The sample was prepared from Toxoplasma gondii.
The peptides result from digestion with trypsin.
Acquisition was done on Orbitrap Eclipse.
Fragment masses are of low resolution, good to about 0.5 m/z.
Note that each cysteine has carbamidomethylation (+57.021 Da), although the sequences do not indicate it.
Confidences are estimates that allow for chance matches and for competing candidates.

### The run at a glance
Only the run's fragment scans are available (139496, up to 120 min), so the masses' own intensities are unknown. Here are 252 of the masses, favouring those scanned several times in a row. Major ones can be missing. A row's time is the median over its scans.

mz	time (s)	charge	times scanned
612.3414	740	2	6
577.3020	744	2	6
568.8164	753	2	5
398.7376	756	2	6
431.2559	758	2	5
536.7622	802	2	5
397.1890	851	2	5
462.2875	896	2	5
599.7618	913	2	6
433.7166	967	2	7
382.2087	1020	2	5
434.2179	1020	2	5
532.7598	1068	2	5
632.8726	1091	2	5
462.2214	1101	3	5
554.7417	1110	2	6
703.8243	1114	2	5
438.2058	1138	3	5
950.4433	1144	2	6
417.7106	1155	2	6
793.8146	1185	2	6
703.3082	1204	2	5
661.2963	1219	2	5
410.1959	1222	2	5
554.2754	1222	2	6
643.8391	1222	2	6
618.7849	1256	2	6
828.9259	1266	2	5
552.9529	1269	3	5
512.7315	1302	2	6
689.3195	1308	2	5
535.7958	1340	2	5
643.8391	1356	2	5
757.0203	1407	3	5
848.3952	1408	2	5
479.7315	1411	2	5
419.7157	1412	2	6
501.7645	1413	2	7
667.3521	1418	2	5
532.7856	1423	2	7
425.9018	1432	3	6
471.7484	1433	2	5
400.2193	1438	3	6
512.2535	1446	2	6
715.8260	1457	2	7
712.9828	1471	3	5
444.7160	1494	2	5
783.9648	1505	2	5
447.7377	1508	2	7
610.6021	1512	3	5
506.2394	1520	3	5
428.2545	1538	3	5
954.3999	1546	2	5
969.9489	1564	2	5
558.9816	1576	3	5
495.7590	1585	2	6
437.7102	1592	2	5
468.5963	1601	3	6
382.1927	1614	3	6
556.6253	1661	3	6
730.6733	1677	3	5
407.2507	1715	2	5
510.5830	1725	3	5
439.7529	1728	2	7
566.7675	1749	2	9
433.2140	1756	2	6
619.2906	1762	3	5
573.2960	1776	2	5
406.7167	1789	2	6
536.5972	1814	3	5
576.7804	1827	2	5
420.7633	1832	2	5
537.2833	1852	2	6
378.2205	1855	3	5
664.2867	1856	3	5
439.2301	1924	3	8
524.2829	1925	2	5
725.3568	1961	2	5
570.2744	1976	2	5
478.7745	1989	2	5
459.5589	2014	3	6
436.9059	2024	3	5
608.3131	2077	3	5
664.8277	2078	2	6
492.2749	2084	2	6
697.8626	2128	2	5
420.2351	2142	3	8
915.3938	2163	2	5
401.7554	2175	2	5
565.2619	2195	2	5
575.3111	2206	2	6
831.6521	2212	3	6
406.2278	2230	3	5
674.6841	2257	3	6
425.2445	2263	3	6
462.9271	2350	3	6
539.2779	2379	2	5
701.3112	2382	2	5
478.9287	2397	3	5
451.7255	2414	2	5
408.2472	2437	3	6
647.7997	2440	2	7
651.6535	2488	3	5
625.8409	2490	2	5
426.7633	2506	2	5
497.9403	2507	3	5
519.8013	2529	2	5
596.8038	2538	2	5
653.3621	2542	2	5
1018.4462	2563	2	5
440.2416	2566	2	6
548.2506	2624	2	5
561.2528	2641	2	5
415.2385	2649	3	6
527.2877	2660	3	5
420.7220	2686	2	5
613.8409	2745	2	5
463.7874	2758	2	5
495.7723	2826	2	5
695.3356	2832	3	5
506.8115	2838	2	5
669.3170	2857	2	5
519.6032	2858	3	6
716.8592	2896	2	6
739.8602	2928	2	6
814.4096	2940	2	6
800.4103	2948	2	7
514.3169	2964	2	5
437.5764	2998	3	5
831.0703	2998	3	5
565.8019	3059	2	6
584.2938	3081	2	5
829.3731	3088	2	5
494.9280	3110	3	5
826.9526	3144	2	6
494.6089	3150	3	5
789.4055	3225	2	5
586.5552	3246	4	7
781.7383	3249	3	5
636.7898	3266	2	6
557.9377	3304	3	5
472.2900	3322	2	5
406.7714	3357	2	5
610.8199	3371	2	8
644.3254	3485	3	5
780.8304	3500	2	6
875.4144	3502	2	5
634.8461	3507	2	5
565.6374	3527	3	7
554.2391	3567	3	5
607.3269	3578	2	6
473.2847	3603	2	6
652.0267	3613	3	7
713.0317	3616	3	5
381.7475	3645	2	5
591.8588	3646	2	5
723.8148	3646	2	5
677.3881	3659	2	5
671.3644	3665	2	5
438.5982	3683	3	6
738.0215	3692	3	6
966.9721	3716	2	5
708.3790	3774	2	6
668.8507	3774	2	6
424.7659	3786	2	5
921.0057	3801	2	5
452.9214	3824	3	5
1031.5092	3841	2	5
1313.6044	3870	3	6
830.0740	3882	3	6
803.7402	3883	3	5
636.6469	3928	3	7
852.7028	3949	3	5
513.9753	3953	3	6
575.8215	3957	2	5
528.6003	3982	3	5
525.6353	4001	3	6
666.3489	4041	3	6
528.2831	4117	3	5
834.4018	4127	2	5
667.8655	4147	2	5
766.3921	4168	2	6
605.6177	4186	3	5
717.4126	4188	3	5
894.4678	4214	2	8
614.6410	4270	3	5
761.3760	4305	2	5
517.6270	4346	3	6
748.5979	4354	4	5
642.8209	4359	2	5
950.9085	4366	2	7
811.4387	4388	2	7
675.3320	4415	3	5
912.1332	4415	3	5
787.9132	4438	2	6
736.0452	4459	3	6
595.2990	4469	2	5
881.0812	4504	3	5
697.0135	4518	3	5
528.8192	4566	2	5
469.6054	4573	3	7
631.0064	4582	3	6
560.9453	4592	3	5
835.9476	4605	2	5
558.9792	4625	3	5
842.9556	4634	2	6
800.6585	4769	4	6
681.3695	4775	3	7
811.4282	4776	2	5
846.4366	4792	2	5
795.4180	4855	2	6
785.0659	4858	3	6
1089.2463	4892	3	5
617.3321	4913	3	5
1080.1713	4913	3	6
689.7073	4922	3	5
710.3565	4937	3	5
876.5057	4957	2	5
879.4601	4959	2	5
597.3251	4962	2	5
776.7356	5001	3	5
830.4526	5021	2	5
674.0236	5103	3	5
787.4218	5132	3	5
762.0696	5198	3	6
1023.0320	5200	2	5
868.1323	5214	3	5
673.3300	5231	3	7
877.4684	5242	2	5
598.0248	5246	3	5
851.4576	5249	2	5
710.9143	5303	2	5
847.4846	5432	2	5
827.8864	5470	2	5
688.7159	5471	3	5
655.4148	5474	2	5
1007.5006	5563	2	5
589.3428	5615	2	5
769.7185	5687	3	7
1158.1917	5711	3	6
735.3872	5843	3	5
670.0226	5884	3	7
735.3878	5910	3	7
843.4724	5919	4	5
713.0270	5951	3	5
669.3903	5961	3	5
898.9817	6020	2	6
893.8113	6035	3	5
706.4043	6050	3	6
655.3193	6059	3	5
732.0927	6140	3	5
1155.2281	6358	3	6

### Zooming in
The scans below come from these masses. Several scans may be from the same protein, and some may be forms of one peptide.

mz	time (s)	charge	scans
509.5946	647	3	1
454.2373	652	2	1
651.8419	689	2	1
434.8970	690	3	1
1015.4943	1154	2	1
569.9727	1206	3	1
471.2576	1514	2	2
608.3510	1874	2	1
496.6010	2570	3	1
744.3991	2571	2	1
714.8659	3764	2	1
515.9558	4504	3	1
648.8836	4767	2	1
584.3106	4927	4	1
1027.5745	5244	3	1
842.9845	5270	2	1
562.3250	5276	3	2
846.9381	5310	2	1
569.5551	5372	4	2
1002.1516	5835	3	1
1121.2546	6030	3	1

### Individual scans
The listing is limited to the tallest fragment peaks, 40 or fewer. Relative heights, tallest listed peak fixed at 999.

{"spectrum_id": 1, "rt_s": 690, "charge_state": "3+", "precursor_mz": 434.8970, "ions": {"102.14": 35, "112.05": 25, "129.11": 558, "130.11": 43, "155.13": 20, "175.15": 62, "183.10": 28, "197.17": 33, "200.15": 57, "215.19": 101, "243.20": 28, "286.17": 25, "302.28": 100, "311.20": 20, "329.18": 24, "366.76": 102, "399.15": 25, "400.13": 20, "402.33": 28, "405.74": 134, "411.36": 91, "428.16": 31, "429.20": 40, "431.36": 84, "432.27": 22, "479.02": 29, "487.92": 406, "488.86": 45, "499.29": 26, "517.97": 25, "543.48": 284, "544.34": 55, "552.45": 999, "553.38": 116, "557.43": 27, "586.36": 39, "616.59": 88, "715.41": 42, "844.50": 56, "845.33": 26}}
Putative peptide: AKEIEESANRR (99%)
Source protein: Formation of crista junctions protein 1 (TGME49_213670, S8F910)
Peak identities: 175.15 y1 | 183.10 b2-17 | 200.15 b2 | 286.17 b5^2 | 302.28 y5^2 | 311.20 b3-18 | 329.18 b3 | 366.76 y6^2 | 411.36 y10^3 | 428.16 y3-17 | 431.36 y7^2 | 487.92 y8^2 | 499.29 y4-17 | 543.48 y9-18^2 | 552.45 y9^2 | 616.59 y10^2

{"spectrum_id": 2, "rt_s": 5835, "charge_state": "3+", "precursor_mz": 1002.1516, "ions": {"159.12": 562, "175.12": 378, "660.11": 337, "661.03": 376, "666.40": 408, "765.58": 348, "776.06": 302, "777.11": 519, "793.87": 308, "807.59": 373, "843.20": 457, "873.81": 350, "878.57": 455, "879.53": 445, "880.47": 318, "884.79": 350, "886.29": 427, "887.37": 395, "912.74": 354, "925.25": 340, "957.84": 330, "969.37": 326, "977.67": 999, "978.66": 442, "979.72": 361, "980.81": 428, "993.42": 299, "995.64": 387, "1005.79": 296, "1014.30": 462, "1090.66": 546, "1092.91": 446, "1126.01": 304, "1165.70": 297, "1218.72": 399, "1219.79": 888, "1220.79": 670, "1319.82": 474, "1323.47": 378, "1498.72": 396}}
Putative peptide: AGVEAAEHETDSTEAWTQLVTNEVFLR isolated at M+1 (90%)
Source protein: Transmembrane protein (TGME49_246978, S8ERQ6)
Peak identities: 159.12 W immonium | 175.12 y1 | 843.20 b16^2 | 878.57 y7 | 957.84 b18^2 | 977.67 y8 | 978.66 y8 iso1 | 1014.30 b19^2 | 1090.66 y9 | 1218.72 y10 | 1319.82 y11 | 1498.72 b15

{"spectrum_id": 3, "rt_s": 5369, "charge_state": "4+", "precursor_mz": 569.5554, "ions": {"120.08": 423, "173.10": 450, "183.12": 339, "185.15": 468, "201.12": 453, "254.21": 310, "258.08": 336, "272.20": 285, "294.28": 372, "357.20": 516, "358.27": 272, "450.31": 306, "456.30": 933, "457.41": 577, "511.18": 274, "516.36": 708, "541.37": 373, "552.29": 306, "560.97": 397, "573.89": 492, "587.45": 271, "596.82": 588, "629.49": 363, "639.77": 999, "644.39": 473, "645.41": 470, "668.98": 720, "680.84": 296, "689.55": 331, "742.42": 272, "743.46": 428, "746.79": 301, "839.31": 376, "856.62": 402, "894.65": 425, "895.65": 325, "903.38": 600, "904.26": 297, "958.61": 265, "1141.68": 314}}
Putative peptide: LSAAQQDALHVIDGLVGHFQR (99%)
Source protein: Noc2p family protein (TGME49_260320, S8F1C8)
Peak identities: 120.08 F immonium | 173.10 a2 | 201.12 b2 | 254.21 b3-18 | 272.20 b3 | 294.28 y4^2 | 450.31 y3 | 587.45 y4 | 644.39 y5 | 668.98 y18^3 | 680.84 y12-18^2 or y12-17^2 | 689.55 y12^2 | 743.46 y6 | 839.31 y15^2 | 856.62 y7 | 903.38 y16^2 | 1141.68 y10

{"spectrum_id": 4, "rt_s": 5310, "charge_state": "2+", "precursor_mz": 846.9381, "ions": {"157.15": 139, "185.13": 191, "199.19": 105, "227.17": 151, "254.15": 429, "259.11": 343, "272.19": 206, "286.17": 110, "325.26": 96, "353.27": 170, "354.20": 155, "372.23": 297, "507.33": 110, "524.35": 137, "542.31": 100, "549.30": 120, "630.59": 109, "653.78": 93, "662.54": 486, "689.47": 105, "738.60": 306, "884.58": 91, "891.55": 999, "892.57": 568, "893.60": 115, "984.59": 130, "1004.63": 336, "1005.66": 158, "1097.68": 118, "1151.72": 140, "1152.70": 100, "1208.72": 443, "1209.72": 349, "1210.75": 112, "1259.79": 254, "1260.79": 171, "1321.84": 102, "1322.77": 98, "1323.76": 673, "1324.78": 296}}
Putative peptide: EELLGFLPSSLSEGSK (90%)
Source protein: SNARE associated Golgi protein (TGRH88_010160, A0A7J6KA55)
Peak identities: 259.11 b2 | 372.23 b3 | 507.33 y5 | 524.35 b5-18 | 542.31 b5 | 689.47 b6 | 891.55 y9 | 892.57 y9 iso1 | 1004.63 y10 | 1005.66 y10 iso1 | 1151.72 y11 | 1152.70 y11 iso1 | 1208.72 y12 | 1209.72 y12 iso1 | 1321.84 y13 | 1322.77 y13 iso1

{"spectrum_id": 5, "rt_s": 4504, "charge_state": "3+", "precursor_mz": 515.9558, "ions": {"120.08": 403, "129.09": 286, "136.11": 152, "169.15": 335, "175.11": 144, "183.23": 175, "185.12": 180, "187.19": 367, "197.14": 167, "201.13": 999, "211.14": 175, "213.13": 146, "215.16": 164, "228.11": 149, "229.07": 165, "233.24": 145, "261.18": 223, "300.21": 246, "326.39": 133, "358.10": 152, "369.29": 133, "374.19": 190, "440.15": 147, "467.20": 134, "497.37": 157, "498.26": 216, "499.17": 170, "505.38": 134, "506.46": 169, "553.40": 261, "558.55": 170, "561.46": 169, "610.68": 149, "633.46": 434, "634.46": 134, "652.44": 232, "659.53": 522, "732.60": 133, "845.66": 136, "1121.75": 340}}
Putative peptide: DLPVGAVEIFTEKK (90%)
Source protein: Noc2p family protein (TGME49_260320, S8F1C8)
Peak identities: 120.08 F immonium | 201.13 a2 | 211.14 b2-18 | 229.07 b2 | 440.15 y12^3 | 497.37 y8^2 | 505.38 y4 | 553.40 b6 | 561.46 y10^2 | 652.44 y5 or b7 | 659.53 y12^2 | 1121.75 y10

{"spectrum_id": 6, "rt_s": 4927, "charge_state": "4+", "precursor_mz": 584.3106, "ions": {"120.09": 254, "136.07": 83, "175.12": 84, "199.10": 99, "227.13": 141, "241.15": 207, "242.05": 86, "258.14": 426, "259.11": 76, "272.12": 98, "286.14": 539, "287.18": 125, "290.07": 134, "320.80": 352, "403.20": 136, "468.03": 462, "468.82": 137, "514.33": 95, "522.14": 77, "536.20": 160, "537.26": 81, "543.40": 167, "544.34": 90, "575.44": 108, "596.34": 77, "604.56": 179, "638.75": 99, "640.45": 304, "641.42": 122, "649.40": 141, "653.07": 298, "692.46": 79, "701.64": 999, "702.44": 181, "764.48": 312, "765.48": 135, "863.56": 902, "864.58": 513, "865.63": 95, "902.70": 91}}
Putative peptide: ECIQAAFIPPHSGIFGHLLAR (99%)
Source protein: Formation of crista junctions protein 1 (TGME49_213670, S8F910)
Peak identities: 120.09 F immonium | 175.12 y1 | 272.12 b2-18 | 290.07 b2 | 403.20 b3 | 468.03 y13^3 | 536.20 y10^2 | 604.56 y11^2 | 649.40 y6-17 | 653.07 y12^2 | 692.46 y13-18^2 | 701.64 y13^2 | 863.56 b16^2 | 902.70 y17^2

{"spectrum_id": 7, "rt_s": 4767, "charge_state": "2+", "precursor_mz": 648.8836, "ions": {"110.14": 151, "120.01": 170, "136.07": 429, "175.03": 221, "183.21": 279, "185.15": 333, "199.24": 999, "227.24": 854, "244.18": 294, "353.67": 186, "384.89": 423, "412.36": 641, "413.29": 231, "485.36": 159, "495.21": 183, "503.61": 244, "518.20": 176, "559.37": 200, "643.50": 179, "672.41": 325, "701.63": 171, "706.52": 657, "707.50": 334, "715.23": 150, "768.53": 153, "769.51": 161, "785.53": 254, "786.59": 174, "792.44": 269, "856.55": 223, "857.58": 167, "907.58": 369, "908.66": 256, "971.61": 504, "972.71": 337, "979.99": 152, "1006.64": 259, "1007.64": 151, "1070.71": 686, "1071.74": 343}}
Putative peptide: LLVDALLM[+15.9949]PAPK (99%)
Source protein: AP2 domain transcription factor AP2X-4 (AP2X4, S8GEQ8)
Peak identities: 199.24 a2 | 227.24 b2 | 244.18 y2 | 412.36 y4 | 413.29 y4 iso1 | 559.37 y5 | 672.41 y6 | 768.53 y7-17 | 785.53 y7 | 856.55 y8 | 971.61 y9 | 972.71 y9 iso1 | 1070.71 y10 | 1071.74 y10 iso1

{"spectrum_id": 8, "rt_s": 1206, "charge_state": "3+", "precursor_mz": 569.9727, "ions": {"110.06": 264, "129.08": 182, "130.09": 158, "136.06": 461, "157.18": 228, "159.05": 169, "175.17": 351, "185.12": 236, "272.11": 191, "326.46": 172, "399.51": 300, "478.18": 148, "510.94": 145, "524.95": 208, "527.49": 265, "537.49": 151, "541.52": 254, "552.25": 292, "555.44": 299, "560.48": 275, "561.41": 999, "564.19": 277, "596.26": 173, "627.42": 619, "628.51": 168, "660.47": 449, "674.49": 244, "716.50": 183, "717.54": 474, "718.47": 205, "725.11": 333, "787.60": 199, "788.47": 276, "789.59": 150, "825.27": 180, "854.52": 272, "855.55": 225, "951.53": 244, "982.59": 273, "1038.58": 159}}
Putative peptide: KREEPSALHAAEELK (90%)
Source protein: AP2 domain transcription factor AP2X-4 (AP2X4, S8GEQ8)
Peak identities: 110.06 H immonium | 129.08 y1-18 | 272.11 b4^2 | 399.51 y7^2 or b7^2 | 524.95 b9^2 | 527.49 y14^3 | 560.48 b10^2 | 564.19 parent-18^3 | 596.26 b11^2 | 660.47 y6 or b12^2 | 725.11 b13^2

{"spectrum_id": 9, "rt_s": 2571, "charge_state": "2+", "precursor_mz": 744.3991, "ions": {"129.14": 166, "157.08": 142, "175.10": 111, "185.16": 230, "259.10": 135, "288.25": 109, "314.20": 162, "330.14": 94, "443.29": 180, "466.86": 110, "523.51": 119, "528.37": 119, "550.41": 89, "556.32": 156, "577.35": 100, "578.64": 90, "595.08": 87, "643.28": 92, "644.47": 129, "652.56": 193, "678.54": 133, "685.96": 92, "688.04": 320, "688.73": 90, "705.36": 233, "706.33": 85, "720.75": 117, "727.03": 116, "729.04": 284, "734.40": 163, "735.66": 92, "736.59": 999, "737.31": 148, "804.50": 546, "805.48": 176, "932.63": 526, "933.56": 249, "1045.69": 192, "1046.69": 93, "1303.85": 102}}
Putative peptide: LAEELKVQCELR (99%)
Source protein: Formation of crista junctions protein 1 (TGME49_213670, S8F910)
Peak identities: 157.08 a2 or y1-18 | 175.10 y1 | 185.16 b2 | 288.25 y2 | 314.20 b3 | 443.29 b4 | 466.86 y7^2 | 523.51 y8^2 | 528.37 a5 | 556.32 b5 | 577.35 y4 | 652.56 y10^2 | 688.04 y11^2 | 705.36 y5 | 706.33 y5 iso1 | 735.66 parent-18^2 | 804.50 y6 | 805.48 y6 iso1 | 932.63 y7 | 933.56 y7 iso1 | 1045.69 y8 | 1046.69 y8 iso1 | 1303.85 y10

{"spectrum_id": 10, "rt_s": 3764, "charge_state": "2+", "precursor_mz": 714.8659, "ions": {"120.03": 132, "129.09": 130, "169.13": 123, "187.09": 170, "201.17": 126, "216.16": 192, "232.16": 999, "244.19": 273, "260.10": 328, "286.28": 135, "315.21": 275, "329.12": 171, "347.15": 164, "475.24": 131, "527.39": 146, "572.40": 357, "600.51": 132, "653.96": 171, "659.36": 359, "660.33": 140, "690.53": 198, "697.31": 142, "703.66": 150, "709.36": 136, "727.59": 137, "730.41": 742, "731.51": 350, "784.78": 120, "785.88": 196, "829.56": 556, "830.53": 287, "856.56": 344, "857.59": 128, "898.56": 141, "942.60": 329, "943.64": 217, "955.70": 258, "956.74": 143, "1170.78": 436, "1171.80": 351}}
Putative peptide: GDVSQLVASPNWR (99%)
Source protein: Noc2p family protein (TGME49_260320, S8F1C8)
Peak identities: 244.19 a3 | 475.24 y3 | 572.40 y4 | 600.51 b6 | 659.36 y5 | 660.33 y5 iso1 | 730.41 y6 | 731.51 y6 iso1 | 829.56 y7 | 830.53 y7 iso1 | 942.60 y8 | 943.64 y8 iso1

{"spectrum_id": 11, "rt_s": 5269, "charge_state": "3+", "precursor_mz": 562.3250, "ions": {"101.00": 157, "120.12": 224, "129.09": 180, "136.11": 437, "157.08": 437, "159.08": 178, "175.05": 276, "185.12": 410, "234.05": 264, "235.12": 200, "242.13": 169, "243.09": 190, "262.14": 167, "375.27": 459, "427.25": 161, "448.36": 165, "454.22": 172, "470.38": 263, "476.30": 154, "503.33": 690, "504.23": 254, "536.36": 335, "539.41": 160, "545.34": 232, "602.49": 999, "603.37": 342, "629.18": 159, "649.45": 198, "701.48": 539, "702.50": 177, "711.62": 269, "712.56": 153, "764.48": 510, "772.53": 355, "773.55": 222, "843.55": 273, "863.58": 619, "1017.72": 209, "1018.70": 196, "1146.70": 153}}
Putative peptide: ALIGAIESSAAVVQSLR (99%)
Source protein: Noc2p family protein (TGME49_260320, S8F1C8)
Peak identities: 157.08 y1-18 or a2 | 175.05 y1 | 185.12 b2 | 375.27 y3 | 448.36 b10-18^2 | 503.33 y4 | 504.23 y4 iso1 | 539.41 b6 | 602.49 y5 | 603.37 y5 iso1 | 701.48 y6 | 702.50 y6 iso1 | 772.53 y7 | 773.55 y7 iso1 | 843.55 y8 | 1017.72 y10 | 1146.70 y11

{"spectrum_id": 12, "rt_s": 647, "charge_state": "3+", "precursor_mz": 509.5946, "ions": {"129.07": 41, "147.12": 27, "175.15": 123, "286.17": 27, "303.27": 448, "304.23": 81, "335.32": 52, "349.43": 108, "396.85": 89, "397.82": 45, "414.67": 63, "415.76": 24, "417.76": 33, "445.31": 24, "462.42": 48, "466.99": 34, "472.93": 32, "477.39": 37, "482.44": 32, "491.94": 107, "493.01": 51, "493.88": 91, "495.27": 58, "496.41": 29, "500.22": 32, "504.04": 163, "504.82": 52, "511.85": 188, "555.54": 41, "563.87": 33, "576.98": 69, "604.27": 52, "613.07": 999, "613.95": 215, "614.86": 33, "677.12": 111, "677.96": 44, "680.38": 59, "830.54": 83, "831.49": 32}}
Putative peptide: GRRPTEPEGEDKR (99%)
Source protein: SNARE associated Golgi protein (TGRH88_010160, A0A7J6KA55)
Peak identities: 175.15 y1 | 303.27 y2 | 349.43 b6^2 | 462.42 b8^2 | 504.04 parent-18^3 | 555.54 b10^2 | 613.07 b11^2 | 677.12 b12^2 | 830.54 y7 | 831.49 y7 iso1

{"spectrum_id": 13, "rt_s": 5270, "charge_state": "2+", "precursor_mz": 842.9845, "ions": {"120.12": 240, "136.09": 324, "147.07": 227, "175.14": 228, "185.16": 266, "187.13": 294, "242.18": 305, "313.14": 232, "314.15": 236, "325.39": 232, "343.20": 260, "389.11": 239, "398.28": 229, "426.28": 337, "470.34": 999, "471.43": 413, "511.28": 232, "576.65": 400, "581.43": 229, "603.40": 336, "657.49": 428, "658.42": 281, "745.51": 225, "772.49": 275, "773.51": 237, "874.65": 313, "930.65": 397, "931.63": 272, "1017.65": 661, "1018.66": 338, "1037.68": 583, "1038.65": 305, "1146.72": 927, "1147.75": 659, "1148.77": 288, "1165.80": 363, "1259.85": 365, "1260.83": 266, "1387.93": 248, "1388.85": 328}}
Same neutral mass as scan 11, in a different charge state and at about the same time. Shared peaks include that scan's b2, y1, y7, y10 and y11.
Putative peptide: ALIGAIESSAAVVQSLR (99%)
Source protein: Noc2p family protein (TGME49_260320, S8F1C8)
Peak identities: 175.14 y1 | 185.16 b2 | 398.28 a5 | 426.28 b5 | 772.49 y7 | 930.65 y9 | 931.63 y9 iso1 | 1017.65 y10 | 1018.66 y10 iso1 | 1146.72 y11 | 1147.75 y11 iso1 | 1259.85 y12 | 1260.83 y12 iso1 | 1387.93 y14

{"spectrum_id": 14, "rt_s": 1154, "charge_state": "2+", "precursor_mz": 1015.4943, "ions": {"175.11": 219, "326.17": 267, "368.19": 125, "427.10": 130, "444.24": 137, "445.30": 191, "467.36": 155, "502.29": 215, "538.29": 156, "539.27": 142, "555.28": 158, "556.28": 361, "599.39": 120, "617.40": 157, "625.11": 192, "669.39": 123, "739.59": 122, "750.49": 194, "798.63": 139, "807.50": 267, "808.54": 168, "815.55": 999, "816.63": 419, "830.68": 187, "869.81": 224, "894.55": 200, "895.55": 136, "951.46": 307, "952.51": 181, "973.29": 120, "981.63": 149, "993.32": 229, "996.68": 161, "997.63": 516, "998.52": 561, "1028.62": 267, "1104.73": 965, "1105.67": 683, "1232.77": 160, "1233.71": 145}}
Putative peptide: AGGDAPNNTQPLSGPNHVQR (90%)
Source protein: AP2 domain transcription factor AP2X-4 (AP2X4, S8GEQ8)
Peak identities: 175.11 y1 | 555.28 a7 | 669.39 a8 | 750.49 y6 | 807.50 y7 | 808.54 y7 iso1 | 894.55 y8 | 895.55 y8 iso1 | 951.46 y18^2 | 1104.73 y10 | 1105.67 y10 iso1 | 1232.77 y11 | 1233.71 y11 iso1

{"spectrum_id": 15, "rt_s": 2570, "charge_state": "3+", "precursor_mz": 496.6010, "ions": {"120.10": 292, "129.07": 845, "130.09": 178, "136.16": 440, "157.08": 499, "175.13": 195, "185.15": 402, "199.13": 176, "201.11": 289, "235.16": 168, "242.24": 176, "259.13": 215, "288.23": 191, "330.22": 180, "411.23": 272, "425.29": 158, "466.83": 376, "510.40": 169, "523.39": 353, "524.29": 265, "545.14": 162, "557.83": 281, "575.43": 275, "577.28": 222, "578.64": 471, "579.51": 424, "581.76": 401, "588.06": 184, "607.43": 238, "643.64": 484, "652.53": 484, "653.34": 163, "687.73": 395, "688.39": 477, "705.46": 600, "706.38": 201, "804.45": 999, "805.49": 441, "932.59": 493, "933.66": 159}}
Same neutral mass as scan 9, in a different charge state and at about the same time. The peaks in common include that scan's y4, y5, y6, y7, y7^2, y8^2, y10^2 and y11^2.
Putative peptide: LAEELKVQCELR (99%)
Source protein: Formation of crista junctions protein 1 (TGME49_213670, S8F910)
Peak identities: 157.08 a2 or y1-18 | 175.13 y1 | 185.15 b2 | 288.23 y2 | 425.29 b4-18 | 466.83 y7^2 | 523.39 y8^2 | 577.28 y4 | 588.06 y9^2 | 652.53 y10^2 | 687.73 y11^2 | 705.46 y5 | 706.38 y5 iso1 | 804.45 y6 | 805.49 y6 iso1 | 932.59 y7 | 933.66 y7 iso1

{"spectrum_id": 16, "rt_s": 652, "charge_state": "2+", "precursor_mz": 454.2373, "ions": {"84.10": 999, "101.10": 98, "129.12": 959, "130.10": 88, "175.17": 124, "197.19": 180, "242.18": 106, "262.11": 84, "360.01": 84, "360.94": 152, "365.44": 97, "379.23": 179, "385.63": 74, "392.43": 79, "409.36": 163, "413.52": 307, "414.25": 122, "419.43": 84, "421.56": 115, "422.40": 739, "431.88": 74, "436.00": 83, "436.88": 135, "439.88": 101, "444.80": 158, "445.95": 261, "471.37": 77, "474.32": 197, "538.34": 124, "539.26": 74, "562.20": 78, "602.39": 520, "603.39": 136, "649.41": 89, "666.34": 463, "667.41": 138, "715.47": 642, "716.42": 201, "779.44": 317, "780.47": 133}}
Putative peptide: KLQEM[+15.9949]SR (98%)
Source protein: Formation of crista junctions protein 1 (TGME49_213670, S8F910)
Peak identities: 101.10 a1 | 175.17 y1 | 242.18 b2 | 262.11 y2 | 409.36 y3 | 471.37 a4 | 538.34 y4 | 666.34 y5 | 667.41 y5 iso1 | 715.47 b6-18 | 779.44 y6 | 780.47 y6 iso1

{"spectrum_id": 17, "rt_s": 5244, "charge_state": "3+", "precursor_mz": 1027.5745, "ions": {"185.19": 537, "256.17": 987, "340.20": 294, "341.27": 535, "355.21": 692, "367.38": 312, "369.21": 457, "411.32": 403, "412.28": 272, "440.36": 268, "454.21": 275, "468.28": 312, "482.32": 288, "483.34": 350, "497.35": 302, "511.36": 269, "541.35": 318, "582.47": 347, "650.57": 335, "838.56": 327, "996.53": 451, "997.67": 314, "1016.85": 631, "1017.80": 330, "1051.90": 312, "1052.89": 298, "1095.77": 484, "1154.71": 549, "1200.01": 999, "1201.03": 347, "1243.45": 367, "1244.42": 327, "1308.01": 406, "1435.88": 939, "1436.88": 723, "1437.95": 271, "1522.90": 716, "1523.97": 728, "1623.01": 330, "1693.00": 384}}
Putative peptide: IAALVGASPVVAPELAVSPLASASASTPAAHVR (99%)
Source protein: Transmembrane protein (TGME49_246978, S8ERQ6)
Peak identities: 185.19 b2 | 256.17 b3 | 369.21 b4 | 411.32 y3 | 440.36 a5 or b10^2 | 468.28 b5 | 482.32 y4 | 541.35 y17^3 | 650.57 y6 | 838.56 y8 | 996.53 y10 | 997.67 y10 iso1 | 1016.85 y21^2 | 1051.90 y22^2 | 1154.71 y12 | 1200.01 y25^2 | 1243.45 y26^2 | 1435.88 y15 | 1436.88 y15 iso1 | 1522.90 y16 | 1523.97 y16 iso1 | 1693.00 y18

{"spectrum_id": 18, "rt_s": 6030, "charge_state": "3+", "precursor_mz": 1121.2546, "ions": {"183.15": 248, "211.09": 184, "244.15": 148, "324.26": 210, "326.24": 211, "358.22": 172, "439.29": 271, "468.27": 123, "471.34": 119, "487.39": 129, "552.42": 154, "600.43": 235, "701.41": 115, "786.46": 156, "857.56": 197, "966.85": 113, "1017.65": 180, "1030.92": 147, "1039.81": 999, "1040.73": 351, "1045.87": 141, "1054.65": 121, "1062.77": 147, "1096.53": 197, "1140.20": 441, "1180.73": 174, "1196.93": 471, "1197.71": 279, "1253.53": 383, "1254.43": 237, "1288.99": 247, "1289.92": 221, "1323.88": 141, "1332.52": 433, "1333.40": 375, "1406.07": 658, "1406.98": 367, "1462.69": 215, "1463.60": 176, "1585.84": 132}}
Putative peptide: LDPILFSALNSLPCEVTEATHRPVPTAGDLK (90%)
Source protein: Formation of crista junctions protein 1 (TGME49_213670, S8F910)
Peak identities: 211.09 b2-18 | 326.24 b3 | 358.22 y3-17 | 439.29 b4 | 552.42 b5 | 701.41 y7 | 786.46 b7 | 857.56 b8 | 1030.92 y19-18^2 or y19-17^2 | 1039.81 y19^2 | 1096.53 y20^2 | 1196.93 y22^2 | 1253.53 y23^2 | 1288.99 y24^2 | 1332.52 y25^2 | 1406.07 y26^2 | 1462.69 y27^2

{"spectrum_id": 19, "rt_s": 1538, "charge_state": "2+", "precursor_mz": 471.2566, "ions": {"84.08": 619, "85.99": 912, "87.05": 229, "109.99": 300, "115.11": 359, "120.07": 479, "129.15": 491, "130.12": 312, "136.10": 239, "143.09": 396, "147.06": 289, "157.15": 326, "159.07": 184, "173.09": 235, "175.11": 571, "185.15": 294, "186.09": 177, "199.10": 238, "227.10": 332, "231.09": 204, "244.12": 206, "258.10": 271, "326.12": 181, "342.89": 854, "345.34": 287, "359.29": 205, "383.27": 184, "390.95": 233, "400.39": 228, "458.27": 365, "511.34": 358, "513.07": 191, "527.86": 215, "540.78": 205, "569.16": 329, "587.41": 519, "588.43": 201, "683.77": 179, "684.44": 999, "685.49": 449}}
Putative peptide: AADPEVALR (95%)
Source protein: Noc2p family protein (TGME49_260320, S8F1C8)
Peak identities: 85.99 L/I immonium | 115.11 a2 | 143.09 b2 | 157.15 y1-18 | 175.11 y1 | 258.10 b3 | 342.89 y6^2 | 359.29 y3 | 400.39 y7^2 | 458.27 y4 | 587.41 y5 | 588.43 y5 iso1 | 684.44 y6 | 685.49 y6 iso1

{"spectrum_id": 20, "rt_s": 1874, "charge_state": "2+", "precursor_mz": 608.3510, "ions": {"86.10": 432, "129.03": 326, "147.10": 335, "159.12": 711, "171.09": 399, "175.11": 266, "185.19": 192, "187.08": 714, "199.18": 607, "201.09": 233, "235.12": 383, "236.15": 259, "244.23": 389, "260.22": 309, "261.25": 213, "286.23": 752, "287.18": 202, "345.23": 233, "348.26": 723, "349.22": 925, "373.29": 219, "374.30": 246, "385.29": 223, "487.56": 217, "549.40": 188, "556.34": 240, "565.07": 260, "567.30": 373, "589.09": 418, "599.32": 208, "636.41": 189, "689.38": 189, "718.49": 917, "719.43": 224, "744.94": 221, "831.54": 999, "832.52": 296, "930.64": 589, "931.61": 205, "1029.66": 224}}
Putative peptide: SVVVISSQATPK (99%)
Source protein: Noc2p family protein (TGME49_260320, S8F1C8)
Peak identities: 86.10 L/I immonium | 129.03 y1-18 | 147.10 y1 | 159.12 a2 | 187.08 b2 | 244.23 y2 | 286.23 b3 | 345.23 y3 | 385.29 b4 | 565.07 y11^2 | 599.32 parent-18^2 | 718.49 y7 | 719.43 y7 iso1 | 831.54 y8 | 832.52 y8 iso1 | 930.64 y9 | 931.61 y9 iso1 | 1029.66 y10

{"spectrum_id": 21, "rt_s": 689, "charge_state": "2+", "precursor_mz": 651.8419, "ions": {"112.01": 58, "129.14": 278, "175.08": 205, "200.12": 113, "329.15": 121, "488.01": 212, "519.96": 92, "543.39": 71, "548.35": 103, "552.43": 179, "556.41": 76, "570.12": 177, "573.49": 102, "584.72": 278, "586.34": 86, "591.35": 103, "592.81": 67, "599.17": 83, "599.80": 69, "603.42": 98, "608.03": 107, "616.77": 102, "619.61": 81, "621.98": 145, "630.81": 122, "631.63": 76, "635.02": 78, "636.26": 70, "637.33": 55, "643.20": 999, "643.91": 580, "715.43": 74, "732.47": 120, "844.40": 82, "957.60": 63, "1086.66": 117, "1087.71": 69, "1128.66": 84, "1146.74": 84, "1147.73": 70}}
The same neutral mass as scan 1, at another charge and at about the same time. Recurring here: scan 1's b2, b3, y1, y8^2, y9^2 and y10^2.
Putative peptide: AKEIEESANRR (99%)
Source protein: Formation of crista junctions protein 1 (TGME49_213670, S8F910)
Peak identities: 175.08 y1 | 200.12 b2 | 329.15 b3 | 488.01 y8^2 | 552.43 y9^2 | 586.34 y5-17 | 603.42 y5 | 616.77 y10^2 | 643.20 parent-18^2 | 715.43 y6-17 | 732.47 y6 | 844.40 y7-17 | 957.60 y8-17 | 1086.66 y9-17 | 1087.71 y9-17 iso1 | 1128.66 b10

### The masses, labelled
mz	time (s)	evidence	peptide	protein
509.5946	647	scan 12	GRRPTEPEGEDKR	SNARE associated Golgi protein (A0A7J6KA55)
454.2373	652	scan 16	KLQEM[+15.9949]SR	Formation of crista junctions protein 1 (S8F910)
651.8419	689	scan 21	AKEIEESANRR	Formation of crista junctions protein 1 (S8F910)
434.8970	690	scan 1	AKEIEESANRR	Formation of crista junctions protein 1 (S8F910)
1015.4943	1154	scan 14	AGGDAPNNTQPLSGPNHVQR	AP2X4
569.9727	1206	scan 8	KREEPSALHAAEELK	AP2X4
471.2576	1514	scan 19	AADPEVALR	Noc2p family protein (S8F1C8)
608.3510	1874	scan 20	SVVVISSQATPK	Noc2p family protein (S8F1C8)
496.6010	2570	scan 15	LAEELKVQCELR	Formation of crista junctions protein 1 (S8F910)
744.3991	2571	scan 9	LAEELKVQCELR	Formation of crista junctions protein 1 (S8F910)
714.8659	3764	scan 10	GDVSQLVASPNWR	Noc2p family protein (S8F1C8)
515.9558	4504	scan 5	DLPVGAVEIFTEKK	Noc2p family protein (S8F1C8)
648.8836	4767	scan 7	LLVDALLM[+15.9949]PAPK	AP2X4
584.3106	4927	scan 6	ECIQAAFIPPHSGIFGHLLAR	Formation of crista junctions protein 1 (S8F910)
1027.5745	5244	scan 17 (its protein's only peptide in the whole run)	IAALVGASPVVAPELAVSPLASASASTPAAHVR	Transmembrane protein (S8ERQ6) (rests on one peptide)
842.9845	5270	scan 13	ALIGAIESSAAVVQSLR	Noc2p family protein (S8F1C8)
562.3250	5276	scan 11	ALIGAIESSAAVVQSLR	Noc2p family protein (S8F1C8)
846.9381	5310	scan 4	EELLGFLPSSLSEGSK	SNARE associated Golgi protein (A0A7J6KA55)
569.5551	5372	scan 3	LSAAQQDALHVIDGLVGHFQR	Noc2p family protein (S8F1C8)
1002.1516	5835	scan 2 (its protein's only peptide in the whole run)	AGVEAAEHETDSTEAWTQLVTNEVFLR isolated at M+1	Transmembrane protein (S8ERQ6) (rests on one peptide)
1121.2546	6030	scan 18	LDPILFSALNSLPCEVTEATHRPVPTAGDLK	Formation of crista junctions protein 1 (S8F910)

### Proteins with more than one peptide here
- Scans 1, 6, 9, 15, 16, 18 and 21: 5 peptides of Formation of crista junctions protein 1 (TGME49_213670, S8F910). These scans cover residues 495-517, 585-622 and 631-651 of its 790 residues.
- Scans 2 and 17: 2 peptides of Transmembrane protein (TGME49_246978, S8ERQ6). These scans cover residues 481-507 and 1218-1250 of its 1463 residues.
- Scans 3, 5, 10, 11, 13, 19 and 20: 6 peptides of Noc2p family protein (TGME49_260320, S8F1C8). These scans cover residues 410-422, 635-646, 800-829, 873-889 and 894-907 of its 1036 residues.
- Scans 4 and 12: 2 peptides of SNARE associated Golgi protein (TGRH88_010160, A0A7J6KA55). These scans cover residues 45-57 and 132-147 of its 422 residues.
- Scans 7, 8 and 14: 3 peptides of AP2 domain transcription factor AP2X-4 (AP2X4, S8GEQ8). These scans cover residues 434-445, 741-755 and 860-879 of its 896 residues.